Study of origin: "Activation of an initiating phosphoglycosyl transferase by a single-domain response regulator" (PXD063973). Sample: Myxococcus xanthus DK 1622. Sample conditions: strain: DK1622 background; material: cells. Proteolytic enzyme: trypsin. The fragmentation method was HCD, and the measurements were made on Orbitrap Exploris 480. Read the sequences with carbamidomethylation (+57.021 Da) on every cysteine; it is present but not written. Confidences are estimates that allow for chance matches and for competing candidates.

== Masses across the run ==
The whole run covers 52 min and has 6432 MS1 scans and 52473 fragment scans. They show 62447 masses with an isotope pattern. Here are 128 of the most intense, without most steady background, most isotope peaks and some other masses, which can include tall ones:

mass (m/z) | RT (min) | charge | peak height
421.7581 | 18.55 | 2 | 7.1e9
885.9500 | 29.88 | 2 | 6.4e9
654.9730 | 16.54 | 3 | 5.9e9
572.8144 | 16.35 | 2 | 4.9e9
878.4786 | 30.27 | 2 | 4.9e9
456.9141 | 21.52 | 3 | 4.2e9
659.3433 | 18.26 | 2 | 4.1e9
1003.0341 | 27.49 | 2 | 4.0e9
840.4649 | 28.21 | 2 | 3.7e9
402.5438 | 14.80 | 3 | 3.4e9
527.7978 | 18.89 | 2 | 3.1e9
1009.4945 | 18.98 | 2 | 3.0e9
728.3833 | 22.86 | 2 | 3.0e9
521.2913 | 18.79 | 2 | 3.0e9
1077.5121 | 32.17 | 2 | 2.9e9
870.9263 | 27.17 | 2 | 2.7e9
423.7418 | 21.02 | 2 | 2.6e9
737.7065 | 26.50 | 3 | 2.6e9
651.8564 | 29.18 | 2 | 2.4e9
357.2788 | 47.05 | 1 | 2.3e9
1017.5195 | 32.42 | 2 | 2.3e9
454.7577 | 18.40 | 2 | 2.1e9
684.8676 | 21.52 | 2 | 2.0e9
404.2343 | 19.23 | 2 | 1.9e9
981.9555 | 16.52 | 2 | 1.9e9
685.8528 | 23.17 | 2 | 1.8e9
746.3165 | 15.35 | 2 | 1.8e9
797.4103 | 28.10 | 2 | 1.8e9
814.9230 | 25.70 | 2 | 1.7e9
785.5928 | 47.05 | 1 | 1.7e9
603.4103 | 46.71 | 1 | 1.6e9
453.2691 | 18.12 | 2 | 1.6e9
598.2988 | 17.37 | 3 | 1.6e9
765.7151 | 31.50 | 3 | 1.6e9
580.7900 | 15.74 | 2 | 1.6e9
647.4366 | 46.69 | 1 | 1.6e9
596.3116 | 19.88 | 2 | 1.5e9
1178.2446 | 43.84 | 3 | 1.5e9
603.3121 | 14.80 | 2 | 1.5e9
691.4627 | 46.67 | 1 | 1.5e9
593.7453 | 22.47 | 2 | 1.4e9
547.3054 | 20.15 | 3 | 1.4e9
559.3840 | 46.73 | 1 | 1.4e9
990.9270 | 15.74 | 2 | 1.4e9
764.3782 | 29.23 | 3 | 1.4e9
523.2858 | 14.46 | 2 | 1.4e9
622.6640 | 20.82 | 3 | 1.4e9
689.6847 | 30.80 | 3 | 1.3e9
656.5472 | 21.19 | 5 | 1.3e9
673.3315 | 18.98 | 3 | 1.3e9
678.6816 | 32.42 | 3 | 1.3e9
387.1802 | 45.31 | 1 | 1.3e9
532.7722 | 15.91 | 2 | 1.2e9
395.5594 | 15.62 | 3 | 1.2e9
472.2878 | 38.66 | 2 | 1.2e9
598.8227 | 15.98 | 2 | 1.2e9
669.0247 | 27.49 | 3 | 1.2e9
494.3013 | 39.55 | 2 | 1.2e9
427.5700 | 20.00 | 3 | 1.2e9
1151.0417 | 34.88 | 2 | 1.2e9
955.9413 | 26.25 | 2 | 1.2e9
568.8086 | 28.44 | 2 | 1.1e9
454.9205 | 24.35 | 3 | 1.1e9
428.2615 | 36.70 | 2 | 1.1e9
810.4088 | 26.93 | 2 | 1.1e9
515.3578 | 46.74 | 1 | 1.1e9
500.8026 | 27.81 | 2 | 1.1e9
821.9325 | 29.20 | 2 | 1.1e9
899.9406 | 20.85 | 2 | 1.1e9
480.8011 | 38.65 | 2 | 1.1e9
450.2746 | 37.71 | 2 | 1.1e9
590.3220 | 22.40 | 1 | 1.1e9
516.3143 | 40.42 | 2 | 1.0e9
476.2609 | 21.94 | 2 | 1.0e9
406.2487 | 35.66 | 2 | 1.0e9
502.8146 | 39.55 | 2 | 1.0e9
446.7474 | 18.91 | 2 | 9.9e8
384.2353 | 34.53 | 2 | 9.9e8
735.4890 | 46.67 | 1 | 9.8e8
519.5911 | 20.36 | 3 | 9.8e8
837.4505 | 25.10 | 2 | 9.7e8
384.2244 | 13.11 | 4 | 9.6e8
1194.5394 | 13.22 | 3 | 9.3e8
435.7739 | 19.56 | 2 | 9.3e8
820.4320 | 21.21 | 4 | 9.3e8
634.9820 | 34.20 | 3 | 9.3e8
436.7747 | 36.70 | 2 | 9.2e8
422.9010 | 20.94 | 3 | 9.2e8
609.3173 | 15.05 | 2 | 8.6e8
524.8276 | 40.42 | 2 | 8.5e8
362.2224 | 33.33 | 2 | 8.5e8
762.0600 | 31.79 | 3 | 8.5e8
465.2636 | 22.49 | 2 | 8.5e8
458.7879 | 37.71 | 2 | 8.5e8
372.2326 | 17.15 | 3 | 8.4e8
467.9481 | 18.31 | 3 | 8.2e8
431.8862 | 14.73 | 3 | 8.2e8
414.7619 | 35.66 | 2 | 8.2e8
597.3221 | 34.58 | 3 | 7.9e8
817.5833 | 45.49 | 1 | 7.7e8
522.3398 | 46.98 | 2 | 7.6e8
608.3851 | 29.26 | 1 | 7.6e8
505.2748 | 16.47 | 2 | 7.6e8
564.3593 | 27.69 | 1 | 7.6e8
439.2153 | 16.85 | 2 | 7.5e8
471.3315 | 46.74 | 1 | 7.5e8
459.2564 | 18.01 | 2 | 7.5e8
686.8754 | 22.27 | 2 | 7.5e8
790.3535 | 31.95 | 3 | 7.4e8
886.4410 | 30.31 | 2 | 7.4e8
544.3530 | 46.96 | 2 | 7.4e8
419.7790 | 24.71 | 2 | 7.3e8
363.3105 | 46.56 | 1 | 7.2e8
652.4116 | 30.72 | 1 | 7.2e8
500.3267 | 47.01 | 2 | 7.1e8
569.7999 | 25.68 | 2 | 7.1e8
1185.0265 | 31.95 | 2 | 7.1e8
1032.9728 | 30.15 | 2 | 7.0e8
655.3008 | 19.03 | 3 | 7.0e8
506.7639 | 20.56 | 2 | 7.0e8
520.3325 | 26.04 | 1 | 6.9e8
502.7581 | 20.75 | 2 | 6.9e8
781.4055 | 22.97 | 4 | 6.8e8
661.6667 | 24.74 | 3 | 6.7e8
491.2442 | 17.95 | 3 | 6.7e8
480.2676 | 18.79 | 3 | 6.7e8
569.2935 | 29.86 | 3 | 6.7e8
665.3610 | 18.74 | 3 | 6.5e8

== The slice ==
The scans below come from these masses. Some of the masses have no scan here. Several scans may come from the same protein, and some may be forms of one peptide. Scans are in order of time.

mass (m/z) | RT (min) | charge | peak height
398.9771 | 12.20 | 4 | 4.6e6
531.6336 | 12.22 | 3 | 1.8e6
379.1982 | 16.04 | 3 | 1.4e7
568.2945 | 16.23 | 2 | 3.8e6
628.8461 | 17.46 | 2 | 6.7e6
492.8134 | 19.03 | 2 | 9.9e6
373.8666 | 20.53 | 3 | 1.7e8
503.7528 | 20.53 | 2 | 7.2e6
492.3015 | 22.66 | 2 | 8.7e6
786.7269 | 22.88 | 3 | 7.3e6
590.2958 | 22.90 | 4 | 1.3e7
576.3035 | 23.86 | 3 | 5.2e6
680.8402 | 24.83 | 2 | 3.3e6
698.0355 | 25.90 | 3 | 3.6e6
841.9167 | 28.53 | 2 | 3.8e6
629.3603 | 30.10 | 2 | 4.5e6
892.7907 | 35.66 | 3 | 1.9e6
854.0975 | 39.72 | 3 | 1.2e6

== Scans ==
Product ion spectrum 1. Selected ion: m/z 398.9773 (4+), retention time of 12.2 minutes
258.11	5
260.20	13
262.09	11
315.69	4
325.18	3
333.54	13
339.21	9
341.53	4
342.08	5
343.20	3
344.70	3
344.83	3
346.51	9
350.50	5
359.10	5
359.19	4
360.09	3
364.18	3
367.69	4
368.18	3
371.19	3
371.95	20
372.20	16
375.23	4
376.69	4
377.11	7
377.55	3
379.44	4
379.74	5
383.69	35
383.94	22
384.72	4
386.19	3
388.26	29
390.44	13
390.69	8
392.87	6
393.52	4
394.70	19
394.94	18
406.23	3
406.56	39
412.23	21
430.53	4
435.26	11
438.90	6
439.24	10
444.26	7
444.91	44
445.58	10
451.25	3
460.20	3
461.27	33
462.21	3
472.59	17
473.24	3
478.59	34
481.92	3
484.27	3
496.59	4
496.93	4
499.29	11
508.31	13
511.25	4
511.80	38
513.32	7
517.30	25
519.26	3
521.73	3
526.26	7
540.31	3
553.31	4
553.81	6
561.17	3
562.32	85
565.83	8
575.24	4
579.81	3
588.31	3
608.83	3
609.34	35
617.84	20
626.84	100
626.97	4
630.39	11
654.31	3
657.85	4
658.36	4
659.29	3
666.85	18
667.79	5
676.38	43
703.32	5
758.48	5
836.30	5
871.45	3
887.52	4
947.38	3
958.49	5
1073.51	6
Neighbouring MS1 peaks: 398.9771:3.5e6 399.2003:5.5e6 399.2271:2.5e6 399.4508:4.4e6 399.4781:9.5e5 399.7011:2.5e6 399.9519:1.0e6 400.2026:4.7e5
Proposed peptide: AAVVETTGVRPHTVR (very high, 99%)
Interpreted peaks: 626.84 (y11++), 562.32 (y10++), 676.38 (y12++), 511.80 (y9++), 609.34 (y5), 461.27 (y8++), 617.84 (y11-H2O++), 553.81 (y10-NH3++), 553.31 (y10-H2O++), 359.19 (internal-TTGV), 341.53 (y9+++), 451.25 (y12+++), 484.27 (y13+++)
Probable second peptide in the scan: CTDSDKEKIEGAIK, 4+, precursor 399.20. Ions: 260.20 (y2), 262.09 (b2), 377.11 (b3), 388.26 (y4), 517.30 (y5), 836.30 (b7), 887.52 (y8)

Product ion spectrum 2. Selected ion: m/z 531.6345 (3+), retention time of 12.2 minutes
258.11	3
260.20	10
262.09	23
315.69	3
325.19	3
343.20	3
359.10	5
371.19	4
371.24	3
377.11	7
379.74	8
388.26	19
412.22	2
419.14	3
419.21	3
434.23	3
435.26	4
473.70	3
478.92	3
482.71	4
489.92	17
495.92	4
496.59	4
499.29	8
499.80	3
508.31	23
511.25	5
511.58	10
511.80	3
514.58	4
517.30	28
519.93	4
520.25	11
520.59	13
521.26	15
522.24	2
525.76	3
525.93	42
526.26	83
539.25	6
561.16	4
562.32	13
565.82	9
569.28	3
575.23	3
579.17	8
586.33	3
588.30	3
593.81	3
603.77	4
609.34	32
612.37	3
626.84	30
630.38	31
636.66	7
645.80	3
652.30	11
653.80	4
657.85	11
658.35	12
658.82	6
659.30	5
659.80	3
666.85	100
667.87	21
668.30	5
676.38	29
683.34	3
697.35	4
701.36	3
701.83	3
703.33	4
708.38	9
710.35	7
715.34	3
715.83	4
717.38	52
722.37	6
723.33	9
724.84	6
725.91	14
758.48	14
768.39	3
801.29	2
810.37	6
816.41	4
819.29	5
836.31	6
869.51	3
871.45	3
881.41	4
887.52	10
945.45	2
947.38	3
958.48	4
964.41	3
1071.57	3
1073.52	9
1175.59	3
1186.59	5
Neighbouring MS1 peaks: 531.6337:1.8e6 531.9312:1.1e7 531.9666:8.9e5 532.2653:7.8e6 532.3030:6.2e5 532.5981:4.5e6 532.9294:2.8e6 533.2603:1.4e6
The same neutral mass as scan 1, in a different charge state and at about the same time. Recurring here: that scan's y9++, y10++, y11++ and y12++.
Proposed peptide: AAVVETTGVRPHTVR (high, 90%)
Interpreted peaks: 626.84 (y11++), 676.38 (y12++), 667.87 (y12-NH3++), 725.91 (y13++), 562.32 (y10++), 511.80 (y9++)
Probable second peptide in the scan: CTDSDKEKIEGAIK, 3+, precursor 531.93. Ions: 260.20 (y2), 262.09 (b2), 377.11 (b3), 388.26 (y4), 517.30 (y5), 579.17 (b5), 630.38 (y6), 758.48 (y7), 836.31 (b7), 887.52 (y8), 964.41 (b8)

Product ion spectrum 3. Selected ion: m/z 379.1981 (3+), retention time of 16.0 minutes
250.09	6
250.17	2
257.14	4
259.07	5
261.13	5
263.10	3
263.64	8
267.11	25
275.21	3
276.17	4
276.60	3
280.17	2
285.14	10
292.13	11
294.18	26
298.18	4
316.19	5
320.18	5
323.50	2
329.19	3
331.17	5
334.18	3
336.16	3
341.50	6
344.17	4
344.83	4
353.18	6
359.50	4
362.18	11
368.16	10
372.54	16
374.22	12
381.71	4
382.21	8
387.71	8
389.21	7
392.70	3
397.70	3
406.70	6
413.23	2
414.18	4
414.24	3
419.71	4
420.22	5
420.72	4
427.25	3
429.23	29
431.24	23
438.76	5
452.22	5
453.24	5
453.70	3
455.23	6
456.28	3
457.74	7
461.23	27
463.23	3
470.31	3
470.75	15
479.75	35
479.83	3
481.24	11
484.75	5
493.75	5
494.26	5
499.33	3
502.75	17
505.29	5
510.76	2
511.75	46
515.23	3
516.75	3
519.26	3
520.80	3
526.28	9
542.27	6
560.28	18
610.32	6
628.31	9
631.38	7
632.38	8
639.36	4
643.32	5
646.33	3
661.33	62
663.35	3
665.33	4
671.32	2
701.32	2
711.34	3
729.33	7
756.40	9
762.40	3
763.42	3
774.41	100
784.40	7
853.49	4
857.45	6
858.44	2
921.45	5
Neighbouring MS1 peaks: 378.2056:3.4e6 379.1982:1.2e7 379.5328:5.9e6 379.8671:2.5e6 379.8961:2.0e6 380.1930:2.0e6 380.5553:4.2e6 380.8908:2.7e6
Proposed peptide: ITM(+15.99)LTEHFK (very high, 99%)
Interpreted peaks: 774.41 (y6), 661.33 (y5), 511.75 (y8++), 479.75 (y8-CH4SO++), 429.23 (y7-CH4SO++), 461.23 (y7++), 294.18 (y2), 267.11 (internal-EH), 431.24 (y3), 560.28 (y4), 502.75 (y8-H2O++), 362.18 (b3), 481.24 (internal-LTEH), 368.16 (internal-TEH), 285.14 (internal-HF), 756.40 (y6-H2O), 387.71 (y6++), 857.45 (y7-CH4SO), 542.27 (y4-H2O), 341.50 (y8+++), 643.32 (y5-H2O), 921.45 (y7), 452.22 (y7-H2O++), 331.17 (y5++), 261.13 (internal-M(+15.99)L), 414.18 (internal-EHF), 257.14 (internal-HF-CO), 276.17 (y2-H2O), 344.17 (b3-H2O), 298.18 (b3-CH4SO), 515.23 (internal-TEHF), 463.23 (internal-TM(+15.99)LT), 413.23 (y3-H2O)
Probable second peptide in the scan: KGVTLLHVDR, 3+, precursor 379.90. Ions: 389.21 (y3), 526.28 (y4), 639.36 (y5), 853.49 (y7)

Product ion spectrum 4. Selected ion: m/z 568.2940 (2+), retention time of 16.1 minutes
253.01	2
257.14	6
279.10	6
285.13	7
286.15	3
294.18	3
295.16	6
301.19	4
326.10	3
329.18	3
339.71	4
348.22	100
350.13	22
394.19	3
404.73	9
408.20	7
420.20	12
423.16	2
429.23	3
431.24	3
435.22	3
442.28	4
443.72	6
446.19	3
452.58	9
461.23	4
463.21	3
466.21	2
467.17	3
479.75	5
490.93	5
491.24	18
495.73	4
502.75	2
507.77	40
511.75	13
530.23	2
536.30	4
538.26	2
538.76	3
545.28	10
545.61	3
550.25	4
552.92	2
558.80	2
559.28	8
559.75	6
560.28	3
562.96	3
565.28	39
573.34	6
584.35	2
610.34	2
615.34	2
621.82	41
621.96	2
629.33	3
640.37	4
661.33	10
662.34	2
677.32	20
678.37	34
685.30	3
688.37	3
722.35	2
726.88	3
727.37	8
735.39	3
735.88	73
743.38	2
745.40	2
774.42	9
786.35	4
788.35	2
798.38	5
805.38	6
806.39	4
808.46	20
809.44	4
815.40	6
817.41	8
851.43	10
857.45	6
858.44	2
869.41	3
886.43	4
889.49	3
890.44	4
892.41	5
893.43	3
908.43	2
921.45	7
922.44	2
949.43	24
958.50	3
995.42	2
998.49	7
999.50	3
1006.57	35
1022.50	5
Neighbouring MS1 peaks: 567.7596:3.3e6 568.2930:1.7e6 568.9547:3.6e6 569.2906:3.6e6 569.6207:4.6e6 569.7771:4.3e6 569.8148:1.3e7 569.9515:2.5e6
The same neutral mass as scan 3, in a different charge state and at about the same time. The peaks in common include scan 3's y2, y3, y4, y5, y6, y7, y7++ and y8++.
Proposed peptide: ITM(+15.99)LTEHFK (high, 90%)
Interpreted peaks: 511.75 (y8++), 661.33 (y5), 774.42 (y6), 559.28 (precursor-H2O++), 921.45 (y7), 857.45 (y7-CH4SO), 1022.50 (y8), 479.75 (y8-CH4SO++), 536.30 (precursor-CH4SO++), 461.23 (y7++), 958.50 (y8-CH4SO), 294.18 (y2), 429.23 (y7-CH4SO++), 560.28 (y4), 431.24 (y3), 502.75 (y8-H2O++)

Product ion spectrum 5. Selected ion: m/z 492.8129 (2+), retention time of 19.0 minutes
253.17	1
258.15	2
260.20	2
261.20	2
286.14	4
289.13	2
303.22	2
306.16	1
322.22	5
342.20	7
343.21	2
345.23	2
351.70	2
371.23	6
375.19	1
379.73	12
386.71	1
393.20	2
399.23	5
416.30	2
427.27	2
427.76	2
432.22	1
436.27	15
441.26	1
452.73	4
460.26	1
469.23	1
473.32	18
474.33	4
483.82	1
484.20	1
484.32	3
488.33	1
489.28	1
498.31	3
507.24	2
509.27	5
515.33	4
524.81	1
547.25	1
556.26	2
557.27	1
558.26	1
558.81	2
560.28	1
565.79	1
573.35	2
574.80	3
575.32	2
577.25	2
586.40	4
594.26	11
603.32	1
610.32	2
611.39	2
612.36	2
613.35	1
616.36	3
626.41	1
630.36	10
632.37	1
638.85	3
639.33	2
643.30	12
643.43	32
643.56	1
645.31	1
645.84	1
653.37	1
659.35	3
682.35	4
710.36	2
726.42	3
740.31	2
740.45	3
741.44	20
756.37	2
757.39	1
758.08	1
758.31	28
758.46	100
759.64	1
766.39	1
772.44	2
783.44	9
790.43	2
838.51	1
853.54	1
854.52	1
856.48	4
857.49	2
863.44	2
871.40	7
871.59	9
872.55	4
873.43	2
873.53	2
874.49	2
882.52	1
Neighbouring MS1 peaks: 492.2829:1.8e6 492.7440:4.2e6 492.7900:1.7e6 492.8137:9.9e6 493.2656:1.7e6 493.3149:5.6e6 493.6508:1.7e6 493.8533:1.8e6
Proposed peptide: LIDGLGIRK (very high, 99%)
Interpreted peaks: 758.46 (y7), 643.43 (y6), 741.44 (y7-NH3), 473.32 (y4), 436.27 (y8++), 379.73 (y7++), 342.20 (b3), 322.22 (y6++), 399.23 (b4), 286.14 (internal-IDG), 586.40 (y5), 740.45 (y7-H2O), 303.22 (y2), 427.27 (y8-H2O++), 416.30 (y3), 427.76 (y8-NH3++), 854.52 (y8-NH3), 626.41 (y6-NH3), 853.54 (y8-H2O), 838.51 (b8)

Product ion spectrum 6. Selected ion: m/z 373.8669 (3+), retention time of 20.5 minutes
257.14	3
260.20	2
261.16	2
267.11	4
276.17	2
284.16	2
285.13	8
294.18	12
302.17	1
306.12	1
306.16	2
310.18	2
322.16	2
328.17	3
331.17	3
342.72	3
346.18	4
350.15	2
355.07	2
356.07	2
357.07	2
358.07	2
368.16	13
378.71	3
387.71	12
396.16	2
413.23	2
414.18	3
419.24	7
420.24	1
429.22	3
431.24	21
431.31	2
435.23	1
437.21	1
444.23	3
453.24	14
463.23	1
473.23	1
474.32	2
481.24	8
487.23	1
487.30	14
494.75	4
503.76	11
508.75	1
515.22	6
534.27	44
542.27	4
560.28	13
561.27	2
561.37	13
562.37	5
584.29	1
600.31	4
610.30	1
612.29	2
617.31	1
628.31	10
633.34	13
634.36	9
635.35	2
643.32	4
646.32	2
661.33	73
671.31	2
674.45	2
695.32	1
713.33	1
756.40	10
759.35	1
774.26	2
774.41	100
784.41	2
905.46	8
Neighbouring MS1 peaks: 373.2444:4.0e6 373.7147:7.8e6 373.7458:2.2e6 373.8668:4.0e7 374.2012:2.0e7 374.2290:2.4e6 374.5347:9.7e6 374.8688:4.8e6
Against scan 3, the neutral mass is about 15.99 Da lighter. Recurring here: scan 3's y2, y3, y4, y5, y5++, y6 and y6++. Shifted by that mass, divided by the ion's charge: scan 3's b3 to 346.18, y7 to 905.46, y7++ to 453.24, y8++ to 503.76.
Proposed peptide: ITMLTEHFK (very high, 99%)
Interpreted peaks: 774.41 (y6), 661.33 (y5), 431.24 (y3), 453.24 (y7++), 560.28 (y4), 368.16 (internal-TEH), 387.71 (y6++), 294.18 (y2), 503.76 (y8++), 756.40 (y6-H2O), 285.13 (internal-HF), 481.24 (internal-LTEH), 905.46 (y7), 515.22 (internal-TEHF), 267.11 (internal-EH), 643.32 (y5-H2O), 494.75 (y8-H2O++), 542.27 (y4-H2O), 346.18 (b3), 378.71 (y6-H2O++), 414.18 (internal-EHF), 444.23 (y7-H2O++), 331.17 (y5++), 328.17 (b3-H2O), 257.14 (internal-HF-CO), 322.16 (y5-H2O++), 413.23 (y3-H2O), 350.15 (internal-TEH-H2O), 276.17 (y2-H2O)

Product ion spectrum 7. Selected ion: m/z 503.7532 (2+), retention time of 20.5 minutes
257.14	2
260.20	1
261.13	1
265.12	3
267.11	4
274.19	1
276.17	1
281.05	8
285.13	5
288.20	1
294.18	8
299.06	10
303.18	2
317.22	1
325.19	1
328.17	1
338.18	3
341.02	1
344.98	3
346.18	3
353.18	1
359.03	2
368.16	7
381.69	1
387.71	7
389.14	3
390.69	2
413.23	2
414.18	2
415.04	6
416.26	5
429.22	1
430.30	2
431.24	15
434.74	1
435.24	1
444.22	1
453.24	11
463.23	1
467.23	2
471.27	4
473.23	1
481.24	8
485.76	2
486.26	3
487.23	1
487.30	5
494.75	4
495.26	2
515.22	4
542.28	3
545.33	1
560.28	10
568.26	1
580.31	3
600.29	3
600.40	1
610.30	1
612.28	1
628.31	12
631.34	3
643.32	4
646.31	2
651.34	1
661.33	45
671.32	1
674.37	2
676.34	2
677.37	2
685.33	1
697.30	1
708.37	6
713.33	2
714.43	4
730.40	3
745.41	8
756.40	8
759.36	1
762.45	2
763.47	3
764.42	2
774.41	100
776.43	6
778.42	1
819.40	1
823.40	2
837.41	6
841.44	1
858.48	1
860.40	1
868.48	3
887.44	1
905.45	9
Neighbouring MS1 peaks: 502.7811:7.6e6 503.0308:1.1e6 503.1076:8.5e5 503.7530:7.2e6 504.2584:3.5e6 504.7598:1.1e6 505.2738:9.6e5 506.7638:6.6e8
Against scan 6, the neutral mass is about 113.09 Da lighter. The two peak together, so the shorter may have broken off the longer in the ion source. Recurring here: scan 6's y2, y3, y4, y5, y6, y6++, y7 and y7++.
Proposed peptide: TMLTEHFK (very high, 99%)
Interpreted peaks: 774.41 (y6), 661.33 (y5), 431.24 (y3), 453.24 (y7++), 560.28 (y4), 905.45 (y7), 756.40 (y6-H2O), 294.18 (y2), 481.24 (internal-LTEH), 387.71 (y6++), 368.16 (internal-TEH), 285.13 (internal-HF), 494.75 (precursor-H2O++), 267.11 (internal-EH), 515.22 (internal-TEHF), 643.32 (y5-H2O), 346.18 (b3), 542.28 (y4-H2O), 414.18 (internal-EHF), 413.23 (y3-H2O), 257.14 (internal-HF-CO), 713.33 (b6), 444.22 (y7-H2O++), 328.17 (b3-H2O), 276.17 (y2-H2O), 429.22 (b4-H2O), 887.44 (y7-H2O), 685.33 (a6), 860.40 (b7)

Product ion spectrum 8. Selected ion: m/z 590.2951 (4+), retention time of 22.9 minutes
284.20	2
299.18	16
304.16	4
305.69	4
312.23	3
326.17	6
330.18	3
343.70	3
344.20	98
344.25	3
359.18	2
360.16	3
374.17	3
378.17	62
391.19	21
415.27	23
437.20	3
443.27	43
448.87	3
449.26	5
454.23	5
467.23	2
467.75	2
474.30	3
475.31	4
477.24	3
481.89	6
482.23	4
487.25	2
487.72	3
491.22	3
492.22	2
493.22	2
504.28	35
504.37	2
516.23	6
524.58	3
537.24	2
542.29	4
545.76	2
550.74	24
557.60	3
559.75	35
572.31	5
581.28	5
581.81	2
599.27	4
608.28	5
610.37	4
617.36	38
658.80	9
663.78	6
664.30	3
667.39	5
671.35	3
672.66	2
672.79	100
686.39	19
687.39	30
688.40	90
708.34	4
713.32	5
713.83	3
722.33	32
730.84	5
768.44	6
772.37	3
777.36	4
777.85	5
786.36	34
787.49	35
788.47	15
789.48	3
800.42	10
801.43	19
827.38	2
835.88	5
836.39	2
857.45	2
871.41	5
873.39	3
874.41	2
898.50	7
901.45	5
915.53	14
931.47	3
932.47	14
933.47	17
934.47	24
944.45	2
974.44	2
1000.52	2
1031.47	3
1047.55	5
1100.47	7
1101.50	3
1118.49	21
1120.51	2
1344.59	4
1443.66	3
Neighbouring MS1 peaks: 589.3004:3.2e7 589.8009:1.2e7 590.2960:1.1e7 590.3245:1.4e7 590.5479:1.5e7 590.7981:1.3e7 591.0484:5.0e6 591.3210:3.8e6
Proposed peptide: FRTHESDTGSPEVQVALLSER (very high, 99%)
Interpreted peaks: 672.79 (b12++), 688.40 (y6), 617.36 (y5), 504.28 (y4), 559.75 (b10++), 786.36 (b14++), 722.33 (b13++), 550.74 (b10-H2O++), 1118.49 (b10), 391.19 (y3), 915.53 (y8), 1100.47 (b10-H2O), 898.50 (y8-NH3), 481.89 (b13+++), 663.78 (b12-H2O++), 516.23 (b9++), 326.17 (internal-PEV), 713.32 (b13-H2O++), 608.28 (b11++), 835.88 (b15++), 449.26 (y8-H2O++), 572.31 (y10++), 581.28 (b16+++), 777.85 (b14-NH3++), 871.41 (b16++), 1344.59 (b12), 777.36 (b14-H2O++), 542.29 (b4), 599.27 (b11-H2O++), 304.16 (y2), 873.39 (b7), 1031.47 (b9), 524.58 (b14+++), 374.17 (y3-NH3), 1443.66 (b13), 557.60 (b15+++), 448.87 (b12+++), 487.72 (b8++), 437.20 (b7++), 827.38 (b15-NH3++), 284.20 (internal-VAL), 974.44 (b8), 487.25 (y4-NH3)

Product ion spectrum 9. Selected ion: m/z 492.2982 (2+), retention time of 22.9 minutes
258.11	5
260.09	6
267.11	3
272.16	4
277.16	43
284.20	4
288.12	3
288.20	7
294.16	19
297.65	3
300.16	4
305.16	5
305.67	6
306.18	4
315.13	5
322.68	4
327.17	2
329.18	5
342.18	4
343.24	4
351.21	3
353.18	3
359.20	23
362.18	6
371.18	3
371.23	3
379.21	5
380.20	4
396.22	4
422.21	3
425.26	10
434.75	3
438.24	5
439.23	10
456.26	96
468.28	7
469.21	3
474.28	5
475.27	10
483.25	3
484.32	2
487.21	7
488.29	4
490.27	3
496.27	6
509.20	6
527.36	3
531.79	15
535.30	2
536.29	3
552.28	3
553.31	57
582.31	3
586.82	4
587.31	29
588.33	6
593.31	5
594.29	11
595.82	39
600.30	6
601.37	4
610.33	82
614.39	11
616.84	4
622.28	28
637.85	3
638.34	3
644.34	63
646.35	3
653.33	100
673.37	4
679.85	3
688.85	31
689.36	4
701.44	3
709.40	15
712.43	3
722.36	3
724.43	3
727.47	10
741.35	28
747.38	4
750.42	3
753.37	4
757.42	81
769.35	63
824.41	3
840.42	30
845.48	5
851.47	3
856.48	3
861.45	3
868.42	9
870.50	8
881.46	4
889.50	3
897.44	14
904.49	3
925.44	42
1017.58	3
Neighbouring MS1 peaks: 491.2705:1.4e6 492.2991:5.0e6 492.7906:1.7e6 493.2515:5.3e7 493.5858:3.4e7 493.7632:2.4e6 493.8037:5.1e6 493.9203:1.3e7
Proposed peptide: LLLGPSVER (high, 95%)
Interpreted peaks: 757.42 (y7), 644.34 (y6), 587.31 (y5), 294.16 (y5++), 870.50 (y8), 379.21 (y7++), 322.68 (y6++), 490.27 (y4)

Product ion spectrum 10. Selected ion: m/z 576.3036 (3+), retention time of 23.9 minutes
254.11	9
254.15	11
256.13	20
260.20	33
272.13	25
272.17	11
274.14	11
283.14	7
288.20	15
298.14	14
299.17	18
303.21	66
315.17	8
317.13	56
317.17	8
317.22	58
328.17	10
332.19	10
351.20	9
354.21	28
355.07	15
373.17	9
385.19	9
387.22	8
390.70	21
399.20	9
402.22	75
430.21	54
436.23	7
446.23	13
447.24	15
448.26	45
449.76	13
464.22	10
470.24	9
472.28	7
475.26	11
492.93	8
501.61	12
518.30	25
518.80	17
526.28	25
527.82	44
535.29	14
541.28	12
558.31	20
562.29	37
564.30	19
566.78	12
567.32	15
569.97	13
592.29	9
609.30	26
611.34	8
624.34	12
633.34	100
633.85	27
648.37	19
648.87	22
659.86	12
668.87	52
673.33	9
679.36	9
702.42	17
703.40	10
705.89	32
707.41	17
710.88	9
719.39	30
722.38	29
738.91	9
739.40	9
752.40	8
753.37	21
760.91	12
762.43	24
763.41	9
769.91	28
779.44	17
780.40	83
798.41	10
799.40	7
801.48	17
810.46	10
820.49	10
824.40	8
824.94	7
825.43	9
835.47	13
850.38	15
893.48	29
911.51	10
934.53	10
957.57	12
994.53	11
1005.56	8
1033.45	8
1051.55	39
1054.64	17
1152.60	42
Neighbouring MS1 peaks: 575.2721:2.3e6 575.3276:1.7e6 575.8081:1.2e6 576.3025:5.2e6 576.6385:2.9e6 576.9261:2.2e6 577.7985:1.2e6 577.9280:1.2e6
Proposed peptide: STTTALTGTLFASGDKR (very high, 99%)
Interpreted peaks: 633.34 (y6), 780.40 (y7), 303.21 (y2), 668.87 (y13++), 1152.60 (y11), 1051.55 (y10), 562.29 (y5), 719.39 (y14++), 893.48 (y8), 769.91 (y15++), 272.13 (b3-H2O), 526.28 (y10++), 390.70 (y7++), 256.13 (internal-TTA-H2O), 447.24 (y8++), 624.34 (y12-H2O++), 659.86 (y13-H2O++), 760.91 (y15-H2O++), 274.14 (internal-TTA), 994.53 (y9), 475.26 (y4), 373.17 (b4-H2O), 317.17 (y6++), 387.22 (internal-TTAL)
Probable second peptide in the scan: ESVILYGVDR, 2+, precursor 575.81. Ions: 446.23 (y4), 609.30 (y5), 722.38 (y6), 835.47 (y7), 934.53 (y8)

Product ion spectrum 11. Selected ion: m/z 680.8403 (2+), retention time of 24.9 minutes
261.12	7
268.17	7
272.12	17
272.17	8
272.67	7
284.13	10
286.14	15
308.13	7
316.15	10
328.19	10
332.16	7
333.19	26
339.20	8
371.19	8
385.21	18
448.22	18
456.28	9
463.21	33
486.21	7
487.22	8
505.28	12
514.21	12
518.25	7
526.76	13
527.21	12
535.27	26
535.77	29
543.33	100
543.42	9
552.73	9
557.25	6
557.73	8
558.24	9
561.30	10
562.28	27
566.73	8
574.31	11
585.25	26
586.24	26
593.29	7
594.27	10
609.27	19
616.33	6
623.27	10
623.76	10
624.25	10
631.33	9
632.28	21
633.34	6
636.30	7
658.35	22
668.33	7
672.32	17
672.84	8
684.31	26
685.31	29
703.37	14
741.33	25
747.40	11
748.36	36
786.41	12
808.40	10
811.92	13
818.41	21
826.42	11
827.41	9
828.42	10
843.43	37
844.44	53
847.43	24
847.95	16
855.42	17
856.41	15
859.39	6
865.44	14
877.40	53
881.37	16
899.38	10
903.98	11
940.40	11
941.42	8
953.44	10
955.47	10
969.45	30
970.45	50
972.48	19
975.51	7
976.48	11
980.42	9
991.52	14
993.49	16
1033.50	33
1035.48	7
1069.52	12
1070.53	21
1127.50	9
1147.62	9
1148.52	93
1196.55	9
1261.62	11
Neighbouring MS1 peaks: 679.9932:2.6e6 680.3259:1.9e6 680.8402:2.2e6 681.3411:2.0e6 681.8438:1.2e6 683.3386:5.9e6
Proposed peptide: VLDGVEWVNDSK (very high, 99%)
Interpreted peaks: 1148.52 (y10), 877.40 (y7), 748.36 (y6), 1033.50 (y9), 463.21 (y4), 562.28 (y5), 385.21 (b4), 672.32 (precursor-NH3++), 272.12 (internal-DGV), 286.14 (internal-LDG), 1261.62 (y11), 976.48 (y8), 328.19 (b3), 1196.55 (b11-H2O), 859.39 (y7-H2O)
Probable second peptide in the scan: DFNHAVGLDPEGQDPLSAR, 3+, precursor 679.99. Ions: 333.19 (y3), 514.21 (b4), 543.33 (y5), 658.35 (y6), 786.41 (y7), 843.43 (y8), 969.45 (b9), 972.48 (y9), 1069.52 (y10)

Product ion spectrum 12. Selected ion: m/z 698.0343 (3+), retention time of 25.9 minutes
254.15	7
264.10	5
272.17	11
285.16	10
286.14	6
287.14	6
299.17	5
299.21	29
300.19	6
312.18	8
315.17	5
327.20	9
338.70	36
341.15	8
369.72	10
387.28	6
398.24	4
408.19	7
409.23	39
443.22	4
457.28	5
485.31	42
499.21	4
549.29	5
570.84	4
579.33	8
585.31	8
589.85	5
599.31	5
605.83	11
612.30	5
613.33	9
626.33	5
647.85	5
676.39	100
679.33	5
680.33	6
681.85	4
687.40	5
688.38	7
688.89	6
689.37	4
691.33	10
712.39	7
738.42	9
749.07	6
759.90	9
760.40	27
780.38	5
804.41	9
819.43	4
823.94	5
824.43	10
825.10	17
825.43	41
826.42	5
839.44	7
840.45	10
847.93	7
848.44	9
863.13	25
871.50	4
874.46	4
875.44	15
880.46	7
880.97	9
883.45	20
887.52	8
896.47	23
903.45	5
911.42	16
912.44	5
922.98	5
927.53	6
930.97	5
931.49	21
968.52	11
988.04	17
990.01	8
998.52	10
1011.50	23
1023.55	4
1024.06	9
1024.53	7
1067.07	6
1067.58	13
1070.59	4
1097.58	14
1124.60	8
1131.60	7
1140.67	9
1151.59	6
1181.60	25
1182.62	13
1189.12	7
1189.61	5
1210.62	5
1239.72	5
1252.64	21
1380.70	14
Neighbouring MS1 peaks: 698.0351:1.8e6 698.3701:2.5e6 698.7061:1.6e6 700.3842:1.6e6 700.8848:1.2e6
Proposed peptide: LGGVASGAVQAGLDGYPGLPHR (very high, 99%)
Interpreted peaks: 676.39 (y6), 409.23 (y3), 338.70 (y6++), 299.21 (a4), 1181.60 (y11), 1011.50 (y9), 896.47 (y8), 1252.64 (y12), 883.45 (y18++), 1380.70 (y13), 968.52 (b12), 285.16 (internal-GGVA), 840.45 (b10), 327.20 (b4), 613.33 (b8), 804.41 (y16++), 848.44 (y17++ iso1), 312.18 (y2), 990.01 (y21++), 1124.60 (y10), 579.33 (y5), 839.44 (y7), 847.93 (y17++), 712.39 (b9), 287.14 (internal-ASGA), 286.14 (internal-GLD), 299.17 (internal-AVQ), 315.17 (internal-GVAS), 874.46 (y18-H2O++), 681.85 (y13-H2O++), 398.24 (b5)

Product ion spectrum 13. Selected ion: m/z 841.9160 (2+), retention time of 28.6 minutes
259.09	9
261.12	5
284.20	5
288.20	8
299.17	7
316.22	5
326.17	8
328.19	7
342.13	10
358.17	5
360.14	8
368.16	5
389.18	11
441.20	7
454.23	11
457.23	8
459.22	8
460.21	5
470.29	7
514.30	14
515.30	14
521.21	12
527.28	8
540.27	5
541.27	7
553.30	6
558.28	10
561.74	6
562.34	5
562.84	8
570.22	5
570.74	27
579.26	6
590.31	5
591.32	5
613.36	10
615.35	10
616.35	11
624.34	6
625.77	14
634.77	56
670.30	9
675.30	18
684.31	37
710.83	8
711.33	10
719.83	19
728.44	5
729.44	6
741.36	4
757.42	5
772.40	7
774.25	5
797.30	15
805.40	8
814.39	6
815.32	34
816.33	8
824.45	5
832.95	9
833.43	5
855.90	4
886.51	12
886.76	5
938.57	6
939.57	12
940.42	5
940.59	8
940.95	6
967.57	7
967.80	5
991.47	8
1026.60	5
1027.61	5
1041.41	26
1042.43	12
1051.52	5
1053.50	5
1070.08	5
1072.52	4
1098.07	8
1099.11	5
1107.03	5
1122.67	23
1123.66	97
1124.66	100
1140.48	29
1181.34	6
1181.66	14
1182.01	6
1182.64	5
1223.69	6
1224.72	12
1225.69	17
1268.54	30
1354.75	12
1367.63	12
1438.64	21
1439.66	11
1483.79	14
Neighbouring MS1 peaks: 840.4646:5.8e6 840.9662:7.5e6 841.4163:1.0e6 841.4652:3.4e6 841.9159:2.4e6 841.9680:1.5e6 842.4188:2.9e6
Proposed peptide: THESDTGSPEVQVALL (very high, 99%)
Interpreted peaks: 634.77 (b12++), 684.31 (b13++), 815.32 (b8), 1268.54 (b12), 1140.48 (b11), 570.74 (b11++), 1041.41 (b10), 1438.64 (b14), 719.83 (b14++), 675.30 (b13-H2O++), 797.30 (b8-H2O), 625.77 (b12-H2O++), 521.21 (b10++), 454.23 (internal-PEVQ), 711.33 (b14-H2O++ iso1), 710.83 (b14-H2O++), 326.17 (internal-PEV), 299.17 (internal-QVA), 561.74 (b11-H2O++), 624.34 (internal-PEVQVA), 553.30 (internal-PEVQV), 284.20 (internal-VAL), 368.16 (b3), 570.22 (b5), 316.22 (y3)

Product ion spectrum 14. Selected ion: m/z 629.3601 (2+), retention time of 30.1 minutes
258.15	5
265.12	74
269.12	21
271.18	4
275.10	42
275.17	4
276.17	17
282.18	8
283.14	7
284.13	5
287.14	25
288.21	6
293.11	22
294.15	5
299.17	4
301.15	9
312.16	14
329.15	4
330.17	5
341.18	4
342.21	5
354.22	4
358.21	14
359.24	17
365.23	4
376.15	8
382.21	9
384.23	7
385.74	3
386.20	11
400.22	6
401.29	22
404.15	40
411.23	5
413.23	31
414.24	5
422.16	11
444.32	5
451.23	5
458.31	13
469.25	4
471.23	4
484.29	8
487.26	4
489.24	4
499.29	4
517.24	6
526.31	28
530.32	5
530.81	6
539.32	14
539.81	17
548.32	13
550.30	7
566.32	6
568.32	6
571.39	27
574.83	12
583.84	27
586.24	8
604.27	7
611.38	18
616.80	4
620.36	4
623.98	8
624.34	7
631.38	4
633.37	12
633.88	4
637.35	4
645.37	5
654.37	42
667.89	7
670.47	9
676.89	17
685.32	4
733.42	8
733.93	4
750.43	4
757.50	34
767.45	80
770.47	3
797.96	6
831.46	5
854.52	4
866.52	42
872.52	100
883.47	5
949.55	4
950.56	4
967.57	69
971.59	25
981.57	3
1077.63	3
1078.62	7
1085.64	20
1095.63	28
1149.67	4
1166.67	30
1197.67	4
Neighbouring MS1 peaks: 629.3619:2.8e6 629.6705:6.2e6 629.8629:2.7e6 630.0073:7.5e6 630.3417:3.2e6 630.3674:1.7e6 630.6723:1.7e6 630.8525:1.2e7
Proposed peptide: ATNVDSVLVALR (very high, 99%)
Interpreted peaks: 872.52 (y8), 757.50 (y7), 571.39 (y5), 971.59 (y9), 287.14 (b3), 269.12 (b3-H2O), 1085.64 (y10), 359.24 (y3), 358.21 (a4), 458.31 (y4), 386.20 (b4), 670.47 (y6), 288.21 (y2), 620.36 (precursor-H2O++), 329.15 (internal-NVD), 271.18 (y2-NH3), 854.52 (y8-H2O)
Probable second peptide in the scan: EYELSVAQTVLQIHTR, 3+, precursor 629.67. Ions: 276.17 (y2), 293.11 (b2), 413.23 (y3), 422.16 (b3), 526.31 (y4), 654.37 (y5), 767.45 (y6), 866.52 (y7), 967.57 (y8), 1095.63 (y9), 1166.67 (y10)

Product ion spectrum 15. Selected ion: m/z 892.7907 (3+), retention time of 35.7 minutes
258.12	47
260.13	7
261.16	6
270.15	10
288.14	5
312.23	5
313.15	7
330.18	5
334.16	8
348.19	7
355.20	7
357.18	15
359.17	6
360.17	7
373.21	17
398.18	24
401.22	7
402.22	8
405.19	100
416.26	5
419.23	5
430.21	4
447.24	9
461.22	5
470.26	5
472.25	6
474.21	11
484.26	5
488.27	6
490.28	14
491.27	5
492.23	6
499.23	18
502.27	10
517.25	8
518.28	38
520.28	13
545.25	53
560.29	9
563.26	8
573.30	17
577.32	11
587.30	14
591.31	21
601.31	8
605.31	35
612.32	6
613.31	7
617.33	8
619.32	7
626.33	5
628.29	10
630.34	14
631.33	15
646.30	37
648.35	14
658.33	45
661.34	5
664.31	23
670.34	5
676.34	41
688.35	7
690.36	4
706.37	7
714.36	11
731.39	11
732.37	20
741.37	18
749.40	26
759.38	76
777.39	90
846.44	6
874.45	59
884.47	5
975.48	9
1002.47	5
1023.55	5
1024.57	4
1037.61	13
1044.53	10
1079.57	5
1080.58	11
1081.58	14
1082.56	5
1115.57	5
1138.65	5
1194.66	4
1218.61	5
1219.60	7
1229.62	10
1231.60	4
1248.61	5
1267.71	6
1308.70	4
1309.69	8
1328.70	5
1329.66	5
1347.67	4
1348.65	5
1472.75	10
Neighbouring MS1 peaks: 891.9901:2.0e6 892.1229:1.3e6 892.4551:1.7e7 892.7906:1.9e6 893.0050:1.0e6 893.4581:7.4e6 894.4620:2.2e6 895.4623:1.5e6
Proposed peptide: IFQNQQAGDFVVVNADDADVLGLAR as its M+1 isotope (high, 85%); else something else (very low, 15%)
Interpreted peaks: 759.38 (b6), 741.37 (b6-H2O), 631.33 (b5), 731.39 (a6), 1044.53 (y10), 1229.62 (y12), 613.31 (b5-H2O), 261.16 (b2), 1328.70 (y13), 1115.57 (y11), 416.26 (y4), 1002.47 (b9), 1248.61 (b11), 1329.66 (b12-H2O), 1231.60 (b11-NH3), 1347.67 (b12)

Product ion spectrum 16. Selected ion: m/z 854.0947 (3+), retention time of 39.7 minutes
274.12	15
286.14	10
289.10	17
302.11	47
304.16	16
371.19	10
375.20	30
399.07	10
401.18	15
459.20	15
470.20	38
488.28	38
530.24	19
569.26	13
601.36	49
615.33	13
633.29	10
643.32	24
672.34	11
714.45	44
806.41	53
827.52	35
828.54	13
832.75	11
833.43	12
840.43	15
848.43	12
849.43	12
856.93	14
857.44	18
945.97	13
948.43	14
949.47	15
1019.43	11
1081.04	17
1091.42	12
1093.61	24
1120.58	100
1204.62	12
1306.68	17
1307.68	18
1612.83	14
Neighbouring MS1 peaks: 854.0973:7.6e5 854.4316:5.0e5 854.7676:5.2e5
Proposed peptide: AGCAVALGFTPEGGEDEALLILAER as its M+1 isotope (very high, 99%)
Interpreted peaks: 806.41 (y15++), 601.36 (y5), 714.45 (y6), 488.28 (y4), 827.52 (y7), 375.20 (y3), 643.32 (b7), 530.24 (b6), 857.44 (y16++ iso1), 289.10 (b3), 304.16 (y2), 459.20 (b5), 856.93 (y16++), 615.33 (a7), 848.43 (y16-NH3++)

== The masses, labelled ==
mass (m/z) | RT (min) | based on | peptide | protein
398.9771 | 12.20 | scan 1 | AAVVETTGVRPHTVR | AMP-binding protein (Q1CXX0)
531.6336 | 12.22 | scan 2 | AAVVETTGVRPHTVR | AMP-binding protein (Q1CXX0)
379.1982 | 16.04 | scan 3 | ITM(+15.99)LTEHFK | rpsO
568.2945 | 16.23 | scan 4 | ITM(+15.99)LTEHFK | rpsO
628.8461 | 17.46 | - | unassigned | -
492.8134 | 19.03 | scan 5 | LIDGLGIRK | rpsO
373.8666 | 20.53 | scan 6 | ITMLTEHFK | rpsO
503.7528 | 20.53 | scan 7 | TMLTEHFK | rpsO
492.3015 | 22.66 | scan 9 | LLLGPSVER | AMP-binding protein (Q1CXX0)
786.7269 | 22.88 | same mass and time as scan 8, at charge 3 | FRTHESDTGSPEVQVALLSER | rpsO
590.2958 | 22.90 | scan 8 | FRTHESDTGSPEVQVALLSER | rpsO
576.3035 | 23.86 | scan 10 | STTTALTGTLFASGDKR | murD
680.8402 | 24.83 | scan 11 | VLDGVEWVNDSK | murD
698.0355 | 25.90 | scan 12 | LGGVASGAVQAGLDGYPGLPHR | murD
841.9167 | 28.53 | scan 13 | THESDTGSPEVQVALL | rpsO
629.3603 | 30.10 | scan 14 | ATNVDSVLVALR | murD
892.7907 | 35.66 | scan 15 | IFQNQQAGDFVVVNADDADVLGLAR as its M+1 isotope | murD
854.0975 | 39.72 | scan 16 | AGCAVALGFTPEGGEDEALLILAER as its M+1 isotope | AMP-binding protein (Q1CXX0)

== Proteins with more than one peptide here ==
- Scans 1, 2, 9 and 16: 3 peptides of AMP-binding protein (MXAN_6636, Q1CXX0). These scans cover residues 138-146, 481-505 and 520-534 of its 592 residues.
- Scans 3, 4, 5, 6, 7, 8 and 13: 5 peptides of Small ribosomal subunit protein uS15 (rpsO, Q1DAM2). These scans cover residues 15-44 and 81-89 of its 89 residues.
- Scans 10, 11, 12, 14 and 15: 5 peptides of UDP-N-acetylmuramoylalanine--D-glutamate ligase (murD, Q1D0S8). These scans cover residues 123-139, 209-233, 300-321 and 327-350 of its 455 residues.